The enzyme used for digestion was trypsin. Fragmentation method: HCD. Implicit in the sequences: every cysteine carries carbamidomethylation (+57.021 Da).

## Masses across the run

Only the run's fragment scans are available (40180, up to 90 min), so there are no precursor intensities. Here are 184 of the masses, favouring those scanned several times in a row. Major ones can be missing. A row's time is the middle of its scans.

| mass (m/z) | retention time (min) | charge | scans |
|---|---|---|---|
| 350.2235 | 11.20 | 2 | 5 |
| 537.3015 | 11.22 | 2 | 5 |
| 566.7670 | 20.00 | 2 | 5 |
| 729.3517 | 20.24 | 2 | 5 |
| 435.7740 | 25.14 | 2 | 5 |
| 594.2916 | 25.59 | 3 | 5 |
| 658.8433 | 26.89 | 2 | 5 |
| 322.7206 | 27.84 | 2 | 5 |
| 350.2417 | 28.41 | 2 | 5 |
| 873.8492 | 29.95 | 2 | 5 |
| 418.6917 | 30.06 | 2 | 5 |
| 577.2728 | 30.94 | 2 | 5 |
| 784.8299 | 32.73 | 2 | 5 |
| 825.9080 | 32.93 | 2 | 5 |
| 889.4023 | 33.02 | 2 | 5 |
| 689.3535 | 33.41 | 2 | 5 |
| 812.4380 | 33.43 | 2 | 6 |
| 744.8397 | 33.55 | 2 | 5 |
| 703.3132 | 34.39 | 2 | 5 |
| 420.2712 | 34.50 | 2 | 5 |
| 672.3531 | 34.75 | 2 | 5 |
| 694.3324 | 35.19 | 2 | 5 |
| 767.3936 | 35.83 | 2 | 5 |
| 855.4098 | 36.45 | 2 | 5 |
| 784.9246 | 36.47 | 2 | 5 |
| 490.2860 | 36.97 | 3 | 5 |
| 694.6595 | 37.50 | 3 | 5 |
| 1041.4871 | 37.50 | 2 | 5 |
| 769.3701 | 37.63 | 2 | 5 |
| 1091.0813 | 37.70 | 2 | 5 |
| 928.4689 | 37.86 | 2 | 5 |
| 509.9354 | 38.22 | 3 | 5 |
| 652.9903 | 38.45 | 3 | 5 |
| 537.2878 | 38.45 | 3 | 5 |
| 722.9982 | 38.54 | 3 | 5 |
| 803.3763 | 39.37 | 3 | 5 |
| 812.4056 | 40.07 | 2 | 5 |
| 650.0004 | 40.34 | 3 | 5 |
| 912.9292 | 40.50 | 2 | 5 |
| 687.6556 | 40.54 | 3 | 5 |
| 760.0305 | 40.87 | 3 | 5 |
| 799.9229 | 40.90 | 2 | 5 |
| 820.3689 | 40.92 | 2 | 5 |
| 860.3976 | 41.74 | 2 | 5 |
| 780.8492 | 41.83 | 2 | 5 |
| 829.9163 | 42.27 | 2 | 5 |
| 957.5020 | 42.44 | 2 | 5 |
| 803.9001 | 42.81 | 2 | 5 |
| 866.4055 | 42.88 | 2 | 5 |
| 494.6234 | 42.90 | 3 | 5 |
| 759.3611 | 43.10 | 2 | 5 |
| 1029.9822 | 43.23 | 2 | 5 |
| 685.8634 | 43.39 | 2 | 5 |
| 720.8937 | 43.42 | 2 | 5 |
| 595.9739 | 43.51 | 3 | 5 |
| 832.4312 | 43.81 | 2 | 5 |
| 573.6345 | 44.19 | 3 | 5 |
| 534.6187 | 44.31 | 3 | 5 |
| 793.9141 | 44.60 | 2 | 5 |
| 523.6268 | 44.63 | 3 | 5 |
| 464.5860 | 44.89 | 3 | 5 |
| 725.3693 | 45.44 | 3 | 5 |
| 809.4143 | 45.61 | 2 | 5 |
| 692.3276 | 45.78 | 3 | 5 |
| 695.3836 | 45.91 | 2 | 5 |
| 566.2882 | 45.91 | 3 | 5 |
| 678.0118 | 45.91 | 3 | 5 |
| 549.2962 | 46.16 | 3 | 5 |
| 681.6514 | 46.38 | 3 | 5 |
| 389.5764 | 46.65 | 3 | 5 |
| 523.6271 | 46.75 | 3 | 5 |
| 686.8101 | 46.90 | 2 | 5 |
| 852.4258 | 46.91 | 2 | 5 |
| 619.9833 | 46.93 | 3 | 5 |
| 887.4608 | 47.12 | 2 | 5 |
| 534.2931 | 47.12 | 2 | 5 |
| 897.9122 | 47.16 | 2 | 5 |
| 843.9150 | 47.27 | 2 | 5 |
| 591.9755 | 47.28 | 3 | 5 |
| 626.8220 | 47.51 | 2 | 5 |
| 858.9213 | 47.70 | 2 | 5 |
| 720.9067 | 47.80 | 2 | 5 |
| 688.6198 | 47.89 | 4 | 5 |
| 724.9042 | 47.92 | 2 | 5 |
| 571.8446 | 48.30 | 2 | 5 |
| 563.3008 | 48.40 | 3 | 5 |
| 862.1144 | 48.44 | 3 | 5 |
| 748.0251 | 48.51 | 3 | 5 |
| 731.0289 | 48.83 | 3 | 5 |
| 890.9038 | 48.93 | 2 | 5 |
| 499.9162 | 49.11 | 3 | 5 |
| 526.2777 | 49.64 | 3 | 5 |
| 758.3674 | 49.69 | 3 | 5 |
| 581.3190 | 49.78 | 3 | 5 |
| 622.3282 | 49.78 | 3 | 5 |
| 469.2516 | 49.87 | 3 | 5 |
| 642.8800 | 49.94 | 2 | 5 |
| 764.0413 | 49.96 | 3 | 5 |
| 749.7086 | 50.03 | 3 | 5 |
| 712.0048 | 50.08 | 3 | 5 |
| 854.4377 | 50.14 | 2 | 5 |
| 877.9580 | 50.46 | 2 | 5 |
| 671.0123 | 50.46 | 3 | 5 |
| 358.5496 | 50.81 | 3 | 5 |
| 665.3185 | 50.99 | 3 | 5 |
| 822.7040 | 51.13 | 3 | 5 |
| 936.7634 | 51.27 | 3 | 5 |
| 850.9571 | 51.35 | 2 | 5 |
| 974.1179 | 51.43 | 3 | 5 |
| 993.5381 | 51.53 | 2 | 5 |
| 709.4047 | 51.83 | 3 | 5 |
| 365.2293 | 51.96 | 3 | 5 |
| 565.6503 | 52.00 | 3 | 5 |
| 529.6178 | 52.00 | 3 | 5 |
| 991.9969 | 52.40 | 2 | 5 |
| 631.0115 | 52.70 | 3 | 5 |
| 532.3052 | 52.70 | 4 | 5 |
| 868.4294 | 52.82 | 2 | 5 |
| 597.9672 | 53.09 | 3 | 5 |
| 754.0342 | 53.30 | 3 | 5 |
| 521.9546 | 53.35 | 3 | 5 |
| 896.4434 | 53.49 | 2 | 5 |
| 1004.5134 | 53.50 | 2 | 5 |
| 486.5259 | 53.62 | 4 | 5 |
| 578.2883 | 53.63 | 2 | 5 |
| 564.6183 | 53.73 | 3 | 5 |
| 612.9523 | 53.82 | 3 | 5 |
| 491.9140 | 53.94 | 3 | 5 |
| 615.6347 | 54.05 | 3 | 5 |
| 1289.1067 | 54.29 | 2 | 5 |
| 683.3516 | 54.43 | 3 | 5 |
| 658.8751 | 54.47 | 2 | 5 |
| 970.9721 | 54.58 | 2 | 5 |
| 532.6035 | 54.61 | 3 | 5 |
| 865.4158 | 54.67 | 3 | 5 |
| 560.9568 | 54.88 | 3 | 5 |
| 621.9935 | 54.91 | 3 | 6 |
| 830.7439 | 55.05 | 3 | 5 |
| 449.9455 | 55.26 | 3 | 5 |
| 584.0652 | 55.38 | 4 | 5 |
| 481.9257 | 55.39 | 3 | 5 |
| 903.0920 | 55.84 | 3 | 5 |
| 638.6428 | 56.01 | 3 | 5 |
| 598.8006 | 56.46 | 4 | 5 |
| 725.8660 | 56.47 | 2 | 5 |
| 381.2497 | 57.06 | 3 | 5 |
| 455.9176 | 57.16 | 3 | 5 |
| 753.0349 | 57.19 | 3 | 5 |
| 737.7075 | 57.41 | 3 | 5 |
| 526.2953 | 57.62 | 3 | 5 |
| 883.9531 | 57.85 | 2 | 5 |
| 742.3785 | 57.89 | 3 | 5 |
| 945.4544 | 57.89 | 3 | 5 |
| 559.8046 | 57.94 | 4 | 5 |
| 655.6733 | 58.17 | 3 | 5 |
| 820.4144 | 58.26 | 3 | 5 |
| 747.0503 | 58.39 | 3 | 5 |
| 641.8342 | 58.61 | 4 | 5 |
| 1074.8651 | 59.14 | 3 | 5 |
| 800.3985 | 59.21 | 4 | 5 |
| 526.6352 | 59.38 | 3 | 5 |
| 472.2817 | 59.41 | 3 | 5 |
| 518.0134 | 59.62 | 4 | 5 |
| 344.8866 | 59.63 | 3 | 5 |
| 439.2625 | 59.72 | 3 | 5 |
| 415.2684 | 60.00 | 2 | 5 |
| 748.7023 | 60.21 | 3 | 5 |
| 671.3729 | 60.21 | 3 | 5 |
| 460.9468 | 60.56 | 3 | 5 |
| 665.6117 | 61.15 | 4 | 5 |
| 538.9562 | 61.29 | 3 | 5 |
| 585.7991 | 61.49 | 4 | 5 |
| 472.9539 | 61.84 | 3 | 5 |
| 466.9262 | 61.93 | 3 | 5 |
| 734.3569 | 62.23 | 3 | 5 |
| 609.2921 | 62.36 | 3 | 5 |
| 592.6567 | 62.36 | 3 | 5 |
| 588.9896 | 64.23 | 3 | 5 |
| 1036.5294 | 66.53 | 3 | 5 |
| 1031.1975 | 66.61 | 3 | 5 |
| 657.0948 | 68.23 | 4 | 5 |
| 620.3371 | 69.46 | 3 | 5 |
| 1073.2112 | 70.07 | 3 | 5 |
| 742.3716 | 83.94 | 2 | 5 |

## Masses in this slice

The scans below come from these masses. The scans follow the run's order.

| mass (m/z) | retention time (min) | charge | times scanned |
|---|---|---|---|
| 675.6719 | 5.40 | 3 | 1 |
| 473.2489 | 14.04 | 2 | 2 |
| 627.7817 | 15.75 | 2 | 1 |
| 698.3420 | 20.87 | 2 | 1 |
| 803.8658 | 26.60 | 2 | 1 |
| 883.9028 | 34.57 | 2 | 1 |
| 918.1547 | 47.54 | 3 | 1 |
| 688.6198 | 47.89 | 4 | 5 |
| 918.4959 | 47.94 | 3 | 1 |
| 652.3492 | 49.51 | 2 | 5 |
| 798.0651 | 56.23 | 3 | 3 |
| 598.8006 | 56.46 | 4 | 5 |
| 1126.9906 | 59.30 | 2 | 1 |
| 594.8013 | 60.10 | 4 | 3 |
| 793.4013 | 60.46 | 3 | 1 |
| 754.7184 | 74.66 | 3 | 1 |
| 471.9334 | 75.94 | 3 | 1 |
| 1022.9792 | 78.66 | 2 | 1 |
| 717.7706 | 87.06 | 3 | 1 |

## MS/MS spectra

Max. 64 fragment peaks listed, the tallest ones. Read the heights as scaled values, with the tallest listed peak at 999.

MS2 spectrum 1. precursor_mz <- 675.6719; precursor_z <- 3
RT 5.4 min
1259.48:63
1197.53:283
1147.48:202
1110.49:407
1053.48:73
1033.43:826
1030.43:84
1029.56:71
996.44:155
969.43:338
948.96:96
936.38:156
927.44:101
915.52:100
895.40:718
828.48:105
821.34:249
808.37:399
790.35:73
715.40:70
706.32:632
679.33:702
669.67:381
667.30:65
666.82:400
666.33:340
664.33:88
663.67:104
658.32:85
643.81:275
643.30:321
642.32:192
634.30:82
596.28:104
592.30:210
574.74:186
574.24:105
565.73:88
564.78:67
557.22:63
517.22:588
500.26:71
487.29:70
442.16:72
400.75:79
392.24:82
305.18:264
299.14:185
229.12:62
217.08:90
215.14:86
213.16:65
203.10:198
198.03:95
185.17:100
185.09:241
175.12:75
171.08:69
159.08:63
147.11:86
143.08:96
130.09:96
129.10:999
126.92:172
Best candidate: KTEKVEISGGTSESSAEGTK
Assignment confidence: very high
Other possibilities: none in contention
Annotation: y1-H2O 129.10, y1-NH3 130.09, y1 147.11, y3 305.18, b4 487.29, y6 592.30, precursor-H2O^3+ 669.67, y7 679.33, b6 715.40, y8-H2O 790.35, y8 808.37, b7 828.48, y9 895.40, b8 915.52, y19^2+ 948.96, y10 996.44, b10 1029.56, y11 1053.48, y12 1110.49, y13 1197.53

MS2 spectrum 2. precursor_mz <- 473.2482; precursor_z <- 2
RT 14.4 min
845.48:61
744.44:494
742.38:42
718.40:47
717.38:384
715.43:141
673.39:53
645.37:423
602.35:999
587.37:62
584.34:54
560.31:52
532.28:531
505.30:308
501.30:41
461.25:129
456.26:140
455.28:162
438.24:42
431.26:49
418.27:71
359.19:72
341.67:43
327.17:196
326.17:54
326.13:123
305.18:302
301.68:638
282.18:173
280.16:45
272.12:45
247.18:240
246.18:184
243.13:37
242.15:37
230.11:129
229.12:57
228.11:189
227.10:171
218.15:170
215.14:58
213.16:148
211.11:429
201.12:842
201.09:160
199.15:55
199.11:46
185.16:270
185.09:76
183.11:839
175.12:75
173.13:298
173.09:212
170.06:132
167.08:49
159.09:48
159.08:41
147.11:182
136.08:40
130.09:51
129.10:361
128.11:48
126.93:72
Best candidate: EVDPSLSAK
Assignment confidence: very high
Other possibilities: none in contention
Annotation: y1-H2O 129.10, y1-NH3 130.09, y1 147.11, a2 201.12, b2-H2O 211.11, y2 218.15, b2 229.12, y6^2+ 301.68, y3 305.18, b3-H2O 326.13, y7^2+ 359.19, y4 418.27, y5 505.30, y6-H2O 584.34, y6 602.35, y7 717.38

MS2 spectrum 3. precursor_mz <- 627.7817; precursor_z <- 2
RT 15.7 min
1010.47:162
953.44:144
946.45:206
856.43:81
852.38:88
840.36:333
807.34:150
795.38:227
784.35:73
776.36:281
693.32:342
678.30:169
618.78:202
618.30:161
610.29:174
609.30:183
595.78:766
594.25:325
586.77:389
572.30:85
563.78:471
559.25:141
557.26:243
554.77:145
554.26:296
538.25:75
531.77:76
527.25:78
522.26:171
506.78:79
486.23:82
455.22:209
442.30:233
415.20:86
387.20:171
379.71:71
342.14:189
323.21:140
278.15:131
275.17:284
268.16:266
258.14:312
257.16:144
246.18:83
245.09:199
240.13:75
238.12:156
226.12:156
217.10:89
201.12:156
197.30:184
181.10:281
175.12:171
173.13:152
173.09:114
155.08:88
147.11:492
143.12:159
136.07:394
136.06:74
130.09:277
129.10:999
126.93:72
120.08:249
Best candidate: M(+15.99)PGIMVGM(+31.99)DQK
Assignment confidence: low
Other possibilities: M(+15.99)PGIM(+31.99)VGMDQK (low)
The fragments leave the site open.
Annotation (best match): y1-H2O 129.10, y1-NH3 130.09, y1 147.11, b2-CH4SO 181.10, a2 217.10, b3-CH4SO 238.12, b2 245.09, y2-H2O 257.16, y2-NH3 258.14, int. PGI 268.16, y2 275.17, b4 415.20, y10^2+ 554.26, precursor-CH4SO^2+ 595.78, precursor-H2O^2+ 618.78, y7 840.36, y8 953.44, y9 1010.47

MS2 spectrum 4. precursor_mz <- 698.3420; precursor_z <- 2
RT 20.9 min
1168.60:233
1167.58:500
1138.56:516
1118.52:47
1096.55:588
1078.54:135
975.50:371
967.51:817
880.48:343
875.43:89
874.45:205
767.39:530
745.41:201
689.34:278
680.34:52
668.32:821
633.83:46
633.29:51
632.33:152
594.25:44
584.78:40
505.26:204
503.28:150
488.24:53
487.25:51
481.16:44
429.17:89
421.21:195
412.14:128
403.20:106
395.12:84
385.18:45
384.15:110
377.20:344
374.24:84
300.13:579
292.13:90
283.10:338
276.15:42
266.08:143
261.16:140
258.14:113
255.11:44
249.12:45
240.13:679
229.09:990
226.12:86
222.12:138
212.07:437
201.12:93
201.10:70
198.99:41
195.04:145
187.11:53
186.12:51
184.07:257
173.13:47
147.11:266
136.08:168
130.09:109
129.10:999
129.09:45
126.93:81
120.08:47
Best candidate: NNAESLVYQTEK
Assignment confidence: very high
Other possibilities: none in contention
Annotation: y1-H2O 129.10, y1-NH3 130.09, Imm-Y 136.08, y1 147.11, int. SL-CO 173.13, a2 201.10, int. SL 201.12, b2-NH3 212.07, b2 229.09, y2-H2O 258.14, y2 276.15, b3-NH3 283.10, int. YQ 292.13, b3 300.13, y3 377.20, b4-NH3 412.14, b4 429.17, y4-H2O 487.25, y4-NH3 488.24, y4 505.26, y5 668.32, y6 767.39, y7 880.48, y8 967.51, y9-H2O 1078.54, y9 1096.55, y10 1167.58

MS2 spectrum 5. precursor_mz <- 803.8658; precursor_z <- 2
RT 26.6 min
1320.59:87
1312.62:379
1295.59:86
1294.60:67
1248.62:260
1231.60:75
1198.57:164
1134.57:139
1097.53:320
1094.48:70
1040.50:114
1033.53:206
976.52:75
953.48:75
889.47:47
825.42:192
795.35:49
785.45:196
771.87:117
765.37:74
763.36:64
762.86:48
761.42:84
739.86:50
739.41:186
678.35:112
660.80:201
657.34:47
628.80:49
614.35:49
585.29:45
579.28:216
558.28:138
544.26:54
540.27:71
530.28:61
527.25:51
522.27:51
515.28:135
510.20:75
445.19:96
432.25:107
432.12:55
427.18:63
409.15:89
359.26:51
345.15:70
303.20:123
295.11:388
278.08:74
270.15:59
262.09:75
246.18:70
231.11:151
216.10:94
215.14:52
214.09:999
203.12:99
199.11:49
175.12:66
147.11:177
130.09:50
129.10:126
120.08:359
Best candidate: FM(+15.99)NTGSQFVM(+15.99)EGVK
Assignment confidence: very high
Other possibilities: none in contention
Annotation: Imm-F 120.08, y1-H2O 129.10, y1-NH3 130.09, y1 147.11, int. NT 216.10, b2-CH4SO 231.11, y2 246.18, int. M(+15.99)N 262.09, b2 295.11, y3 303.20, b3-CH4SO 345.15, b3 409.15, y4 432.25, b4 510.20, y5-CH4SO 515.28, y5 579.28, y6-CH4SO 614.35, y6 678.35, y7-CH4SO 761.42, precursor-CH4SO^2+ 771.87, precursor-NH3^2+ 795.35, y7 825.42, y8 953.48, y10-CH4SO 1033.53, y9 1040.50, y10 1097.53, y11-CH4SO 1134.57, y11 1198.57, y12-CH4SO 1248.62, y12-H2O 1294.60, y12-NH3 1295.59, y12 1312.62

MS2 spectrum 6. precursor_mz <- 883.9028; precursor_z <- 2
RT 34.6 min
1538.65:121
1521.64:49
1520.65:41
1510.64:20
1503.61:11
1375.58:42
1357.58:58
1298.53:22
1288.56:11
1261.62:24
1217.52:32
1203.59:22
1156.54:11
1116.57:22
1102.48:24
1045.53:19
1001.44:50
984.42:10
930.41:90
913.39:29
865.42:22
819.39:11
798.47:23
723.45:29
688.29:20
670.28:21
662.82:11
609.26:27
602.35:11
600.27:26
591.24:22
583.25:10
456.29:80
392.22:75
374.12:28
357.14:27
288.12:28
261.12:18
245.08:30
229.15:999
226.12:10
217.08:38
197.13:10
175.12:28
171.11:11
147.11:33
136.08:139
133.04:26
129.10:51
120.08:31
Best candidate: NKDNQCGIATDASYPL
Assignment confidence: very high
Other possibilities: none in contention
Annotation: Imm-C(cam) 133.04, Imm-Y 136.08, int. GI 171.11, int. TD 217.08, b2-NH3 226.12, y2 229.15, int. YP 261.12, int. ATD 288.12, y3 392.22, b5-NH3 583.25, b5 600.27, b11^2+ 609.26, b13^2+ 688.29, y8-H2O 819.39, b8-NH3 913.39, b8 930.41, b9-NH3 984.42, b9 1001.44, b10 1102.48, b11 1217.52, b12 1288.56, b13-H2O 1357.58, b13 1375.58, b14-H2O 1520.65, b14-NH3 1521.64, b14 1538.65

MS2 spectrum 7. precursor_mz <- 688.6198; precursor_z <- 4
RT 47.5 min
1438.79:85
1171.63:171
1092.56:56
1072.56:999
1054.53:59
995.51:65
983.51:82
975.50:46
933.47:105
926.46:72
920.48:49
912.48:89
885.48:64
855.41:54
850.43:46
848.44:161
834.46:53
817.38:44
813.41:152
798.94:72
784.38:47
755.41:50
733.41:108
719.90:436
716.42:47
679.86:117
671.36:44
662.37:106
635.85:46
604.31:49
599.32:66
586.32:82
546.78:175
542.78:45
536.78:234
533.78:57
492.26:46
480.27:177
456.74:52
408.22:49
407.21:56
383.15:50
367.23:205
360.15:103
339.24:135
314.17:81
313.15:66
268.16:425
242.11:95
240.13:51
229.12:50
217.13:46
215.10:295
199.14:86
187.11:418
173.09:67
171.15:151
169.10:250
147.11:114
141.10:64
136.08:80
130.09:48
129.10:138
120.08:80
Best candidate: DVVEKNQVATASAPAVVPSGDKIGEAAK
Assignment confidence: very high
Other possibilities: none in contention
Annotation: y1-H2O 129.10, y1-NH3 130.09, int. AP-CO 141.10, y1 147.11, int. AP 169.10, int. VV-CO 171.15, int. AT 173.09, a2 187.11, int. VV 199.14, b2 215.10, int. VE 229.12, int. APA 240.13, int. PSG 242.11, int. PAV 268.16, b3 314.17, int. PAVV 367.23, b7^2+ 407.21, b8^2+ 456.74, y15^3+ 480.27, b9^2+ 492.26, b10-H2O^2+ 533.78, y11^2+ 536.78, b10^2+ 542.78, y12^2+ 586.32, y13^2+ 635.85, y14-H2O^2+ 662.37, y14^2+ 671.36, y7 716.42, y15^2+ 719.90, y16^2+ 755.41, y17^2+ 798.94, b7 813.41, y18^2+ 834.46, b8 912.48, y20^2+ 920.48, y10 975.50, b9 983.51, y11-H2O 1054.53, y11 1072.56, y12 1171.63, y15 1438.79

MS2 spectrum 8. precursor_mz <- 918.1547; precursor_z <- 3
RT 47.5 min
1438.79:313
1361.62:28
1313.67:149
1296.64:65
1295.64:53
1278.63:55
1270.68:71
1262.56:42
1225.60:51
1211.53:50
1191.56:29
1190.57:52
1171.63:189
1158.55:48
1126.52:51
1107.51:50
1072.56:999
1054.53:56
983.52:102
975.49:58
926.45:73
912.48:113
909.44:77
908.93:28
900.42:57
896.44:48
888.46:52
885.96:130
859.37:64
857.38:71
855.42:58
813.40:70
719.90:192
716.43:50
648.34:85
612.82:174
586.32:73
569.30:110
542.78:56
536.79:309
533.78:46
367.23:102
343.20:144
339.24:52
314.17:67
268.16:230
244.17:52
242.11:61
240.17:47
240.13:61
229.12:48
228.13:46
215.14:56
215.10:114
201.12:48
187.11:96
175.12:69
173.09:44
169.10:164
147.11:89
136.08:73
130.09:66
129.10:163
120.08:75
Best candidate: DVVEKNQVATASAPAVVPSGDKIGEAAK via the M+1 peak
Assignment confidence: high
Other possibilities: none in contention
Annotation: y1-H2O 129.10, y1-NH3 130.09, y1 147.11, int. AP 169.10, int. AT 173.09, a2 187.11, y2-NH3 201.12, b2 215.10, int. QV 228.13, int. VE 229.12, int. APA 240.13, int. PSG 242.11, int. PAV 268.16, b3 314.17, int. VATA 343.20, int. PAVV 367.23, b10-H2O^2+ 533.78, y11^2+ 536.79, b10^2+ 542.78, b11-H2O^2+ 569.30, y12^2+ 586.32, b12-H2O^2+ 612.82, b13-H2O^2+ 648.34, y7 716.43, y15^2+ 719.90, b7 813.40, b8 912.48, b9 983.52, y11 1072.56, y12 1171.63, b12-NH3 1225.60, b13-NH3 1296.64, b13 1313.67, y15 1438.79

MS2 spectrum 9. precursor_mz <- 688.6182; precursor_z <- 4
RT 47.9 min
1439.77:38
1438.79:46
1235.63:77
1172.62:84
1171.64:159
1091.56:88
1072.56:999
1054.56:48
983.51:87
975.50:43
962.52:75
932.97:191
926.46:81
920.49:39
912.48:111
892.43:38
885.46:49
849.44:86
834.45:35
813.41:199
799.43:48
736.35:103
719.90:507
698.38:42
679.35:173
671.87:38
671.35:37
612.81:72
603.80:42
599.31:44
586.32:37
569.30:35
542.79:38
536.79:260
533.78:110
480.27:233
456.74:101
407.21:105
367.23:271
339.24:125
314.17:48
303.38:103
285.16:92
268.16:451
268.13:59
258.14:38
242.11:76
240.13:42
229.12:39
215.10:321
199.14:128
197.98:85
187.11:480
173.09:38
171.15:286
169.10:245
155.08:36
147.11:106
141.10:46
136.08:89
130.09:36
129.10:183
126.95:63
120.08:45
Same precursor as scan 7 and at about the same time. Recurring here: that scan's y11^2+, y12, y12^2+, y15, y15^2+, y15^3+, y18^2+ and y20^2+.
Best candidate: DVVEKNQVATASAPAVVPSGDKIGEAAK
Assignment confidence: high
Other possibilities: none in contention
Annotation: y1-H2O 129.10, y1-NH3 130.09, int. AP-CO 141.10, y1 147.11, int. AT-H2O 155.08, int. AP 169.10, int. VV-CO 171.15, int. AT 173.09, a2 187.11, int. VV 199.14, b2 215.10, int. VE 229.12, int. APA 240.13, int. PSG 242.11, int. EK 258.14, int. PAV 268.16, b3 314.17, int. PAVV 367.23, b7^2+ 407.21, b8^2+ 456.74, y15^3+ 480.27, b10-H2O^2+ 533.78, y11^2+ 536.79, b10^2+ 542.79, b11-H2O^2+ 569.30, y12^2+ 586.32, b12-H2O^2+ 612.81, y15^2+ 719.90, b7 813.41, y18^2+ 834.45, b8 912.48, y20^2+ 920.49, y10 975.50, b9 983.51, y11-H2O 1054.56, y11 1072.56, y12 1171.64, y15 1438.79

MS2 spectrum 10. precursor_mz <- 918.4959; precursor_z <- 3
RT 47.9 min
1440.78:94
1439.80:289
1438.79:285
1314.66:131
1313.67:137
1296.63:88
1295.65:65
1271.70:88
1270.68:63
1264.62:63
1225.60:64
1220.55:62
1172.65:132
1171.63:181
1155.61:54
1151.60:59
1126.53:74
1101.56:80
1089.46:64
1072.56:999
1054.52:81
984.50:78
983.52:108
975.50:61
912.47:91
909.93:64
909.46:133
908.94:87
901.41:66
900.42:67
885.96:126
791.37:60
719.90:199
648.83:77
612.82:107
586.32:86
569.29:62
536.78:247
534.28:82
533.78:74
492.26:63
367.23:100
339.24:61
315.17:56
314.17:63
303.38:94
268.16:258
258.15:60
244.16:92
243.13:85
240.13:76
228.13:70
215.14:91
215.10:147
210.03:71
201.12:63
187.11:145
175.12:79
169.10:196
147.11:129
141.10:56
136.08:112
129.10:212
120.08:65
Best candidate: DVVEKNQVATASAPAVVPSGDKIGEAAK via the M+2 peak
Assignment confidence: high
Other possibilities: none in contention
Annotation: y1-H2O 129.10, int. AP-CO 141.10, y1 147.11, int. AP 169.10, a2 187.11, y2-NH3 201.12, b2 215.10, int. QV 228.13, int. APA 240.13, int. EK 258.15, int. PAV 268.16, b3 314.17, int. PAVV 367.23, b9^2+ 492.26, b10-H2O^2+ 533.78, b10-NH3^2+ 534.28, y11^2+ 536.78, b11-H2O^2+ 569.29, y12^2+ 586.32, b12-H2O^2+ 612.82, b13-NH3^2+ 648.83, y15^2+ 719.90, b8 912.47, y10 975.50, b9 983.52, y11 1072.56, b11 1155.61, y12 1171.63, b12-NH3 1225.60, y13 1270.68, b13-H2O 1295.65, b13-NH3 1296.63, b13 1313.67, y15 1438.79, y15 isotope 1439.80

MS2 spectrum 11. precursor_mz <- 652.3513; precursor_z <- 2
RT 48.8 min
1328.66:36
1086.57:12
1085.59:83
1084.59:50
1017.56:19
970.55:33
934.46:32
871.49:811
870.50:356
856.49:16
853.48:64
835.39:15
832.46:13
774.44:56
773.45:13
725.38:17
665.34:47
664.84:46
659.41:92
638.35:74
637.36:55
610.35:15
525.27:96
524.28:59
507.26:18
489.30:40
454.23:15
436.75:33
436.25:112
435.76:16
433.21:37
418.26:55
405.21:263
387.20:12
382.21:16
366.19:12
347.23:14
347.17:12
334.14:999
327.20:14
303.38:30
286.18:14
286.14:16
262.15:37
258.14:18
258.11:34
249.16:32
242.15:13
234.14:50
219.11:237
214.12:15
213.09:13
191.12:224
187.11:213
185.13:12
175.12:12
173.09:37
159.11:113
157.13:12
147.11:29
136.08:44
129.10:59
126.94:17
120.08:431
Best candidate: FADVPN(+0.98)GLAAISK
Assignment confidence: low
Other possibilities: FADVPN(+0.98)GLAALSK (low)
Leucine and isoleucine cannot be told apart here.
Annotation (best match): Imm-F 120.08, y1-H2O 129.10, y1 147.11, int. LA-CO 157.13, int. LA 185.13, a2 191.12, int. PN(+0.98) 213.09, b2 219.11, y2 234.14, int. GLA 242.15, int. ADV 286.14, b3 334.14, y3 347.23, a4 405.21, y4 418.26, b4 433.21, y9^2+ 436.25, int. PN(+0.98)GLA 454.23, y5 489.30, y7 659.41, y8 774.44, y9-H2O 853.48, y9 871.49, y10 970.55, y11 1085.59

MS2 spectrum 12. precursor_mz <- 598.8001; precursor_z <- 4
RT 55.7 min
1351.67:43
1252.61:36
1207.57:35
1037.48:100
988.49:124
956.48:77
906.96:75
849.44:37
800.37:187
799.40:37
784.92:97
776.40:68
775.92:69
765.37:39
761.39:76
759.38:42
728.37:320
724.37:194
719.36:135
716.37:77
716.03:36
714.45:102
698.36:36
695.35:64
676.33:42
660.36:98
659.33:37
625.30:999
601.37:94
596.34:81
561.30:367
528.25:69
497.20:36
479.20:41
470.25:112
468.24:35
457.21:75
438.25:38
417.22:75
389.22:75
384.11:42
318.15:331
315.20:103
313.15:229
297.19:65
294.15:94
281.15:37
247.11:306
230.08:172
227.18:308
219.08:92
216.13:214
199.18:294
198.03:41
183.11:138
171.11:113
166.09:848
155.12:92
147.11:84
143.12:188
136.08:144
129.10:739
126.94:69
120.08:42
Best candidate: VM(+15.99)AVYDSVKDITDSKVPAYM(+15.99)K
Assignment confidence: very high
Other possibilities: none in contention
Annotation: y1-H2O 129.10, Imm-Y 136.08, y1 147.11, b2-CH4SO 183.11, b2 247.11, y5-CH4SO^2+ 281.15, y2 294.15, int. SVK-H2O 297.19, y5^2+ 313.15, int. SVK 315.20, b3 318.15, a4 389.22, b4 417.22, y8-CH4SO^2+ 438.25, y3 457.21, y8^2+ 470.25, int. PAYM(+15.99) 479.20, y4 528.25, y5-CH4SO 561.30, y5 625.30, y17^3+ 659.33, y19^3+ 716.03, y19^3+ isotope 716.37, y6 724.37, y15^2+ 849.44, y16^2+ 906.96, y17-CH4SO^2+ 956.48, y17^2+ 988.49

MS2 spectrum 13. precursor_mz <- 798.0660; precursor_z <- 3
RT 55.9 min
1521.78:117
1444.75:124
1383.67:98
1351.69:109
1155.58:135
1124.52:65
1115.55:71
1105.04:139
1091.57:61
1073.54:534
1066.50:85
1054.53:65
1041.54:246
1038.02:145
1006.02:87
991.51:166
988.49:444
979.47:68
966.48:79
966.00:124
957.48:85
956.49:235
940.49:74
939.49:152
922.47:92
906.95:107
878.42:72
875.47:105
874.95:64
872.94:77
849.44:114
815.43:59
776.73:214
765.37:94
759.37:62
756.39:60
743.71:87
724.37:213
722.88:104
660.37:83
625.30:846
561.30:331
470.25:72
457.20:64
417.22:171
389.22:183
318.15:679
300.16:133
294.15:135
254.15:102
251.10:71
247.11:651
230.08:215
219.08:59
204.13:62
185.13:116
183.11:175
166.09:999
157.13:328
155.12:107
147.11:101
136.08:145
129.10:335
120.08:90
Same neutral mass as scan 12, in a different charge state and at about the same time. Shared peaks include that scan's y1, y2, y5, y6, y8^2+, y15^2+, y16^2+ and y17^2+.
Best candidate: VM(+15.99)AVYDSVKDITDSKVPAYM(+15.99)K
Assignment confidence: very high
Other possibilities: none in contention
Annotation: y1-H2O 129.10, Imm-Y 136.08, y1 147.11, b2-CH4SO 183.11, int. M(+15.99)A 219.08, b2 247.11, b3-CH4SO 254.15, y2 294.15, b3 318.15, a4 389.22, b4 417.22, y8^2+ 470.25, y5-CH4SO 561.30, y5 625.30, y6-CH4SO 660.37, y6 724.37, y13^2+ 756.39, precursor-CH4SO^3+ 776.73, y15^2+ 849.44, y16-CH4SO^2+ 874.95, y16^2+ 906.95, y8-NH3 922.47, y8 939.49, y17-CH4SO^2+ 956.49, y17^2+ 988.49, y18-CH4SO^2+ 1006.02, y18^2+ 1038.02, y19-CH4SO^2+ 1041.54, y9 1054.53, y19^2+ 1073.54, y10-CH4SO 1091.57, b10 1124.52, y10 1155.58, y12 1383.67

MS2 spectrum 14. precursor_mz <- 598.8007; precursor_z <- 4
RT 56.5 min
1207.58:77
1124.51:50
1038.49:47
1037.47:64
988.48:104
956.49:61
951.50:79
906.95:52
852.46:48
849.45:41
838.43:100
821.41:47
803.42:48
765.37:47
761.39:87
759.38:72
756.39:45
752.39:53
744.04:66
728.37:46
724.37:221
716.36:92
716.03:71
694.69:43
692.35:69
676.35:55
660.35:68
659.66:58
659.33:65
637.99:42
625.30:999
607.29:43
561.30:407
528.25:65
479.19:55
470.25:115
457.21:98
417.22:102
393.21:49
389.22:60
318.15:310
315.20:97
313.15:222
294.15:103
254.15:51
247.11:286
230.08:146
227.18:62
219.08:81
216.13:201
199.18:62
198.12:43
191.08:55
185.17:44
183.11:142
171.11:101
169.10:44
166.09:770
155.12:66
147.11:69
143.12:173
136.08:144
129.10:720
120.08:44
The same precursor as scan 12. Recurring here: scan 12's y5^2+, y6, y8^2+, y15^2+, y16^2+, y17^2+, y17^3+ and y19^3+.
Best candidate: VM(+15.99)AVYDSVKDITDSKVPAYM(+15.99)K
Assignment confidence: very high
Other possibilities: none in contention
Annotation: y1-H2O 129.10, Imm-Y 136.08, int. AV-CO 143.12, y1 147.11, int. PA 169.10, int. AV 171.11, b2-CH4SO 183.11, int. M(+15.99)A-CO 191.08, int. SK-H2O 198.12, int. SK 216.13, int. M(+15.99)A 219.08, b2 247.11, b3-CH4SO 254.15, y2 294.15, y5^2+ 313.15, int. SVK 315.20, b3 318.15, a4 389.22, y3-CH4SO 393.21, b4 417.22, y3 457.21, y8^2+ 470.25, int. PAYM(+15.99) 479.19, y4 528.25, y5-CH4SO 561.30, y5 625.30, y17^3+ 659.33, y12^2+ 692.35, y19^3+ 716.03, y6 724.37, y13^2+ 756.39, y15^2+ 849.45, y7 852.46, y16^2+ 906.95, y17-CH4SO^2+ 956.49, y17^2+ 988.48, b10 1124.51

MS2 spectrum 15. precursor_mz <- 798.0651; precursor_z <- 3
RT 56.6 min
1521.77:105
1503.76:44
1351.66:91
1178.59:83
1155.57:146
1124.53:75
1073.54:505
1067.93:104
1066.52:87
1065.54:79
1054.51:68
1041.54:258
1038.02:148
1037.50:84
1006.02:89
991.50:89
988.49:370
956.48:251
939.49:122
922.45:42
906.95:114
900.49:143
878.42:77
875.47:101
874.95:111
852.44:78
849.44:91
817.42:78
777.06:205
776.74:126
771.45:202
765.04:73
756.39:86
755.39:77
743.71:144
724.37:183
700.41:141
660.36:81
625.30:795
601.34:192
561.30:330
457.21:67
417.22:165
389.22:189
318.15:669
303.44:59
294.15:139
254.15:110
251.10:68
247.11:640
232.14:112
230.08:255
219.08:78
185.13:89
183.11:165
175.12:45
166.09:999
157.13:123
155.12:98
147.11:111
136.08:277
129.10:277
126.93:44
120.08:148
Same neutral mass as scan 14, at another charge and at about the same time. Recurring here: scan 14's y2, y3, y5, y6, y13^2+, y15^2+, y16^2+ and y17^2+.
Best candidate: VM(+15.99)AVYDSVKDITDSKVPAYM(+15.99)K
Assignment confidence: very high
Other possibilities: none in contention
Annotation: y1-H2O 129.10, Imm-Y 136.08, y1 147.11, b2-CH4SO 183.11, int. M(+15.99)A 219.08, b2 247.11, b3-CH4SO 254.15, y2 294.15, b3 318.15, a4 389.22, b4 417.22, y3 457.21, y5-CH4SO 561.30, y5 625.30, y6 724.37, y13^2+ 756.39, y20^3+ 765.04, y15^2+ 849.44, y16-CH4SO^2+ 874.95, y16^2+ 906.95, y8 939.49, y17-CH4SO^2+ 956.48, y17^2+ 988.49, b9-H2O 991.50, y18-CH4SO^2+ 1006.02, y9-NH3 1037.50, y18^2+ 1038.02, y19-CH4SO^2+ 1041.54, y9 1054.51, y19^2+ 1073.54, b10 1124.53, y10 1155.57

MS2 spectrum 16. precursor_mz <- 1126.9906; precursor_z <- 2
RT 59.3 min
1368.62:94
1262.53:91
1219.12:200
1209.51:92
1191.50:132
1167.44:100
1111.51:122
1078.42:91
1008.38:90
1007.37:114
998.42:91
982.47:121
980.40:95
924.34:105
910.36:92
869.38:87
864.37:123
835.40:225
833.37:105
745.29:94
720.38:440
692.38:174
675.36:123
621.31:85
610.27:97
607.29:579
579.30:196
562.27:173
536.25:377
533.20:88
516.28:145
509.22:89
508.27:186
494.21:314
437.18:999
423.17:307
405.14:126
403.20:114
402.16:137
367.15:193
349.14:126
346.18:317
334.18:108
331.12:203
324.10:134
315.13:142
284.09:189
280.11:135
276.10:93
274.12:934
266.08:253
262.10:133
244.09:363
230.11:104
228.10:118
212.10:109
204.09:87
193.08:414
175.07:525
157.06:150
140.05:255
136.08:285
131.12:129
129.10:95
Best candidate: LCYVALDFEQEM(+15.99)QTAASSSS
Assignment confidence: very high
Other possibilities: none in contention
Annotation: Imm-Y 136.08, y2-H2O 175.07, y2 193.08, int. QT-H2O 212.10, int. QT 230.11, y3-H2O 262.10, b2 274.12, int. M(+15.99)Q 276.10, y3 280.11, int. CY 324.10, int. YVA 334.18, y4-H2O 349.14, y4 367.15, int. CYV 423.17, b3 437.18, int. CYVA 494.21, y6 509.22, int. QEM(+15.99)Q 533.20, b4 536.25, a5 579.30, b5 607.29, y7 610.27, a6 692.38, b6 720.38, b7 835.40, b8 982.47, b9 1111.51, b11 1368.62

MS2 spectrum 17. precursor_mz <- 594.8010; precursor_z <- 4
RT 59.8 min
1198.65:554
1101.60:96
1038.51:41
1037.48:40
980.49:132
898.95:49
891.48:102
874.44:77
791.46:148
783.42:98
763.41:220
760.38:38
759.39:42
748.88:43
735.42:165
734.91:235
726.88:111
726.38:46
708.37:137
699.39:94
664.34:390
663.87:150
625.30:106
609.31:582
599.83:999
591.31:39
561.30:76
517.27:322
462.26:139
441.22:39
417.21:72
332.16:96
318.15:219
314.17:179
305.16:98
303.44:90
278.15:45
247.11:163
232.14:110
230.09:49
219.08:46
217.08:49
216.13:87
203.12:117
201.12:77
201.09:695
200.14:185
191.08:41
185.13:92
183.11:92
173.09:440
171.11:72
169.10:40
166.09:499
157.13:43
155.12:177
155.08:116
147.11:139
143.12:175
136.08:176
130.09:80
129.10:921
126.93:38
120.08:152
Relative to scan 12, this peptide measures about 16.00 Da lighter. Shared peaks include that scan's b2, b3, b4 and y1. Moved by the same mass, divided by the ion's charge: scan 12's y2 to 278.15, y3 to 441.22, y5 to 609.31, y5^2+ to 305.16, y6 to 708.37.
Best candidate: VM(+15.99)AVYDSVKDITDSKVPAYMK
Assignment confidence: very high
Other possibilities: none in contention
Annotation: y1-H2O 129.10, y1-NH3 130.09, Imm-Y 136.08, y1 147.11, b2-CH4SO 183.11, b2 247.11, y2 278.15, y5^2+ 305.16, b3 318.15, b4 417.21, y3 441.22, y8^2+ 462.26, y15^3+ 561.30, y5 609.31, y6 708.37, y16^2+ 898.95, y17^2+ 980.49

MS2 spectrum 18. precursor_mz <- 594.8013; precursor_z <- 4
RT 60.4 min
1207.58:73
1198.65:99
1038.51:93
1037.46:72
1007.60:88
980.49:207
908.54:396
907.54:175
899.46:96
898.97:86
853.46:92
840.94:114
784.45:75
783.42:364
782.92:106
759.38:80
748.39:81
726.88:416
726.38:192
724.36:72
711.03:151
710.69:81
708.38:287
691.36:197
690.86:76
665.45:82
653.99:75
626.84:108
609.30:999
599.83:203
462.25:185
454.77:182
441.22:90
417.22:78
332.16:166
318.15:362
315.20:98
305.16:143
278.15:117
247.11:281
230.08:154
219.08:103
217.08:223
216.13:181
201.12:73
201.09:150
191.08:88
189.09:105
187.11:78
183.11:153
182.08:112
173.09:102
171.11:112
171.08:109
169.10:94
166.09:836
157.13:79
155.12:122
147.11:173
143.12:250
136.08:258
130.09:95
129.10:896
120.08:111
The same precursor as scan 17. Shared peaks include scan 17's y1, y2, y3, y5, y5^2+, y6, y8^2+ and y17^2+.
Best candidate: VM(+15.99)AVYDSVKDITDSKVPAYMK
Assignment confidence: very high
Other possibilities: none in contention
Annotation: y1-H2O 129.10, y1-NH3 130.09, Imm-Y 136.08, y1 147.11, b2-CH4SO 183.11, b2 247.11, y2 278.15, y5^2+ 305.16, int. SVK 315.20, b3 318.15, int. PAY 332.16, b4 417.22, y3 441.22, y8^2+ 462.25, y5 609.30, y17^3+ 653.99, y6 708.38, y19^3+ 710.69, y19^3+ isotope 711.03, y13^2+ 748.39, y17^2+ 980.49

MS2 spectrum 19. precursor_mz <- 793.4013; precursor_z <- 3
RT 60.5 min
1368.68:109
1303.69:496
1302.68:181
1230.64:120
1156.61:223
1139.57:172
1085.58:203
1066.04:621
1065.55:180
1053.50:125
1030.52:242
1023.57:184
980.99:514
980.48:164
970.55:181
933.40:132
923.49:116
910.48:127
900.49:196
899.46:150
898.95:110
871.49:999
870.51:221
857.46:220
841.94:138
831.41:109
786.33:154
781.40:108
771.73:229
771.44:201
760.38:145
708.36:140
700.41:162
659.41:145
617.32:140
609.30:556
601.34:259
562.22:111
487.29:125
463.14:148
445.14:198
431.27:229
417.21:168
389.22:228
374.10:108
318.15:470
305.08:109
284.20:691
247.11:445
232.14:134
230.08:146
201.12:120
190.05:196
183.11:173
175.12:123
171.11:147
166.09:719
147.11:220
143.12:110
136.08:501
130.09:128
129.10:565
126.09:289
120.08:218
Best candidate: VM(+15.99)AVYDSVKDITDSKVPAYMK via the M+2 peak
Assignment confidence: high
Other possibilities: none in contention
Annotation: y1-H2O 129.10, y1-NH3 130.09, Imm-Y 136.08, y1 147.11, b2-CH4SO 183.11, b2 247.11, b3 318.15, a4 389.22, b4 417.21, y5 609.30, y6 708.36, y16^2+ 898.95, y16^2+ isotope 899.46, y8 923.49, y17^2+ 980.48, y17^2+ isotope 980.99, y19^2+ 1065.55, y10 1139.57

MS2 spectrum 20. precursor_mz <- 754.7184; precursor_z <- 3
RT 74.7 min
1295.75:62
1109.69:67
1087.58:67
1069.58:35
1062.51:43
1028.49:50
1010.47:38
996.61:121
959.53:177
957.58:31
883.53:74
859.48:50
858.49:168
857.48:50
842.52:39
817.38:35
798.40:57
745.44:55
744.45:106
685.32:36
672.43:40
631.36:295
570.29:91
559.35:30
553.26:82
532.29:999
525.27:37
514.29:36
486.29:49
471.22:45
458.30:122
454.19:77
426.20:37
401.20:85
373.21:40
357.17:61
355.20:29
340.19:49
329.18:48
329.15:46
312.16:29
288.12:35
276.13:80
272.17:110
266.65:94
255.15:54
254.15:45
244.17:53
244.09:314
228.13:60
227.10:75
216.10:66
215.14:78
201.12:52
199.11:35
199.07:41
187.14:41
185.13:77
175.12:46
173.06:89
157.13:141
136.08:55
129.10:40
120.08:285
Best candidate: DGALNVDLTEFQTNLVPYPR
Assignment confidence: low
Other possibilities: DGALNVDITEFQTNLVPYPR (low)
Leucine and isoleucine cannot be told apart here.
Annotation (best match): Imm-F 120.08, Imm-Y 136.08, int. AL-CO 157.13, b2 173.06, y1 175.12, int. AL 185.13, int. LT-CO 187.14, int. LT 215.14, a3 216.10, int. LN 228.13, b3 244.09, y2-NH3 255.15, y4^2+ 266.65, y2 272.17, int. FQ 276.13, int. NVD 329.15, a4 329.18, b4 357.17, b5-NH3 454.19, b5 471.22, y4 532.29, b6-NH3 553.26, b6 570.29, y5 631.36, b7 685.32, y6 744.45, b8 798.40, y7 858.49, y8 959.53, b10-H2O 1010.47, b10 1028.49, y9-H2O 1069.58, y9 1087.58

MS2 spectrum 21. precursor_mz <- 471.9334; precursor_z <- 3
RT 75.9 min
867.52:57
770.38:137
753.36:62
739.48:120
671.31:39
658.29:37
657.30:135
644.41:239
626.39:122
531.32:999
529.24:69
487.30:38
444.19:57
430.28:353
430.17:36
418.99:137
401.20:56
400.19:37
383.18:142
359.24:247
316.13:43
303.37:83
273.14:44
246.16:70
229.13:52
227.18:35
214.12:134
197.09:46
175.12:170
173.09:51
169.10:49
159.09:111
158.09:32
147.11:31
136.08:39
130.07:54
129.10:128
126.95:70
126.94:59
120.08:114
Best candidate: VNWEQLLTAIAR
Assignment confidence: very high
Other possibilities: none in contention
Annotation: y1-NH3 158.09, Imm-W 159.09, int. TA 173.09, y1 175.12, b2-NH3 197.09, b2 214.12, int. LL 227.18, y2-NH3 229.13, y2 246.16, int. WE 316.13, y3 359.24, b3 400.19, int. NWE 430.17, y4 430.28, int. WEQ 444.19, b4 529.24, y5 531.32, y6-H2O 626.39, y6 644.41, b5 657.30, y7-H2O 739.48, b6-NH3 753.36, b6 770.38

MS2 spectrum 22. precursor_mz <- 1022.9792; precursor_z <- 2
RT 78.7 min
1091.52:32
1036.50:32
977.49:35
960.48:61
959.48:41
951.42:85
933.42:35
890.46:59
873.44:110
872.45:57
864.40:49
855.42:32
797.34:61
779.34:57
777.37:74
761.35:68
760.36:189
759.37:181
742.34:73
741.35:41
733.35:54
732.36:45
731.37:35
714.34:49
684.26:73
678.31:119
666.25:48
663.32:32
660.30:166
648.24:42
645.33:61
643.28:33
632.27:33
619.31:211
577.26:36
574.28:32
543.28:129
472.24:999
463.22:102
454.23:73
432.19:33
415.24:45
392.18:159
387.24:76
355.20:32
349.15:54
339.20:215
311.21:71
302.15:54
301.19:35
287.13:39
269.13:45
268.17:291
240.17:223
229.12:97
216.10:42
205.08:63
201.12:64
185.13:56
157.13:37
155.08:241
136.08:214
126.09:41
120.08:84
Best candidate: DLYANTVLSGGSTM(+15.99)FPGIAD
Assignment confidence: very high
Other possibilities: none in contention
Annotation: Imm-F 120.08, Imm-Y 136.08, int. PG 155.08, int. IA-CO 157.13, int. IA 185.13, a2 201.12, y2 205.08, int. NT 216.10, b2 229.12, int. PGI 268.17, int. ANT-H2O 269.13, int. ANT 287.13, int. FPG 302.15, int. PGIA 339.20, int. YAN 349.15, b3 392.18, int. FPGI 415.24, y5-H2O 454.23, b4 463.22, y5 472.24, b5 577.26, y6 619.31, b6-H2O 660.30, b6 678.31, b7-H2O 759.37, b7-NH3 760.36, b7 777.37, b8-H2O 872.45, b8-NH3 873.44, b8 890.46, b9-H2O 959.48, b9-NH3 960.48, b9 977.49

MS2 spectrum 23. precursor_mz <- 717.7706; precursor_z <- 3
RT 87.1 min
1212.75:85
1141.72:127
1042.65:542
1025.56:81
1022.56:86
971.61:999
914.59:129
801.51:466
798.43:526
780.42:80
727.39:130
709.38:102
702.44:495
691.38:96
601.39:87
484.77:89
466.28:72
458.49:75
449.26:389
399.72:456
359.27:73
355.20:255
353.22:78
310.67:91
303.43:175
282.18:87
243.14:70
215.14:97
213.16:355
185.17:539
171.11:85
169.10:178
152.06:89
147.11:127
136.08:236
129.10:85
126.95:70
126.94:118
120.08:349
Best candidate: IVPAIATTTAAVAGLVTIELVK
Assignment confidence: very high
Other possibilities: none in contention
Annotation: y1-H2O 129.10, y1 147.11, int. PA 169.10, int. AV 171.11, a2 185.17, b2 213.16, int. TI 215.14, int. IE 243.14, int. PAI 282.18, int. PAIA 353.22, y5 601.39, y6 702.44, y7 801.51, y8 914.59, y9 971.61, y10 1042.65, y11 1141.72, y12 1212.75

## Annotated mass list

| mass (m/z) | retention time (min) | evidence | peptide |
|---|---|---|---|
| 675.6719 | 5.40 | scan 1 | KTEKVEISGGTSESSAEGTK |
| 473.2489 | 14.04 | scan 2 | EVDPSLSAK |
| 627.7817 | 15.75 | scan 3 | M(+15.99)PGIMVGM(+31.99)DQK (site uncertain) |
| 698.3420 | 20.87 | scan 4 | NNAESLVYQTEK |
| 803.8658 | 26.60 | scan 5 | FM(+15.99)NTGSQFVM(+15.99)EGVK |
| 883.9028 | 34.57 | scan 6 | NKDNQCGIATDASYPL |
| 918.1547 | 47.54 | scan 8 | DVVEKNQVATASAPAVVPSGDKIGEAAK via the M+1 peak |
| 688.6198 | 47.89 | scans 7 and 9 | DVVEKNQVATASAPAVVPSGDKIGEAAK |
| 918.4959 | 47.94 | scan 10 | DVVEKNQVATASAPAVVPSGDKIGEAAK via the M+2 peak |
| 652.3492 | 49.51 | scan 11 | FADVPN(+0.98)GLAAISK (I or L uncertain) |
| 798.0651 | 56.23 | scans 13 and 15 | VM(+15.99)AVYDSVKDITDSKVPAYM(+15.99)K |
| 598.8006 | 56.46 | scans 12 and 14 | VM(+15.99)AVYDSVKDITDSKVPAYM(+15.99)K |
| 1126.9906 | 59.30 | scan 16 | LCYVALDFEQEM(+15.99)QTAASSSS |
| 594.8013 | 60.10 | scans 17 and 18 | VM(+15.99)AVYDSVKDITDSKVPAYMK |
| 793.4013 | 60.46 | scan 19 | VM(+15.99)AVYDSVKDITDSKVPAYMK via the M+2 peak |
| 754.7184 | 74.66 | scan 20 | DGALNVDLTEFQTNLVPYPR (I or L uncertain) |
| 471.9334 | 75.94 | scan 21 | VNWEQLLTAIAR |
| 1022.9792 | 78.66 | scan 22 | DLYANTVLSGGSTM(+15.99)FPGIAD |
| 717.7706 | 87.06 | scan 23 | IVPAIATTTAAVAGLVTIELVK |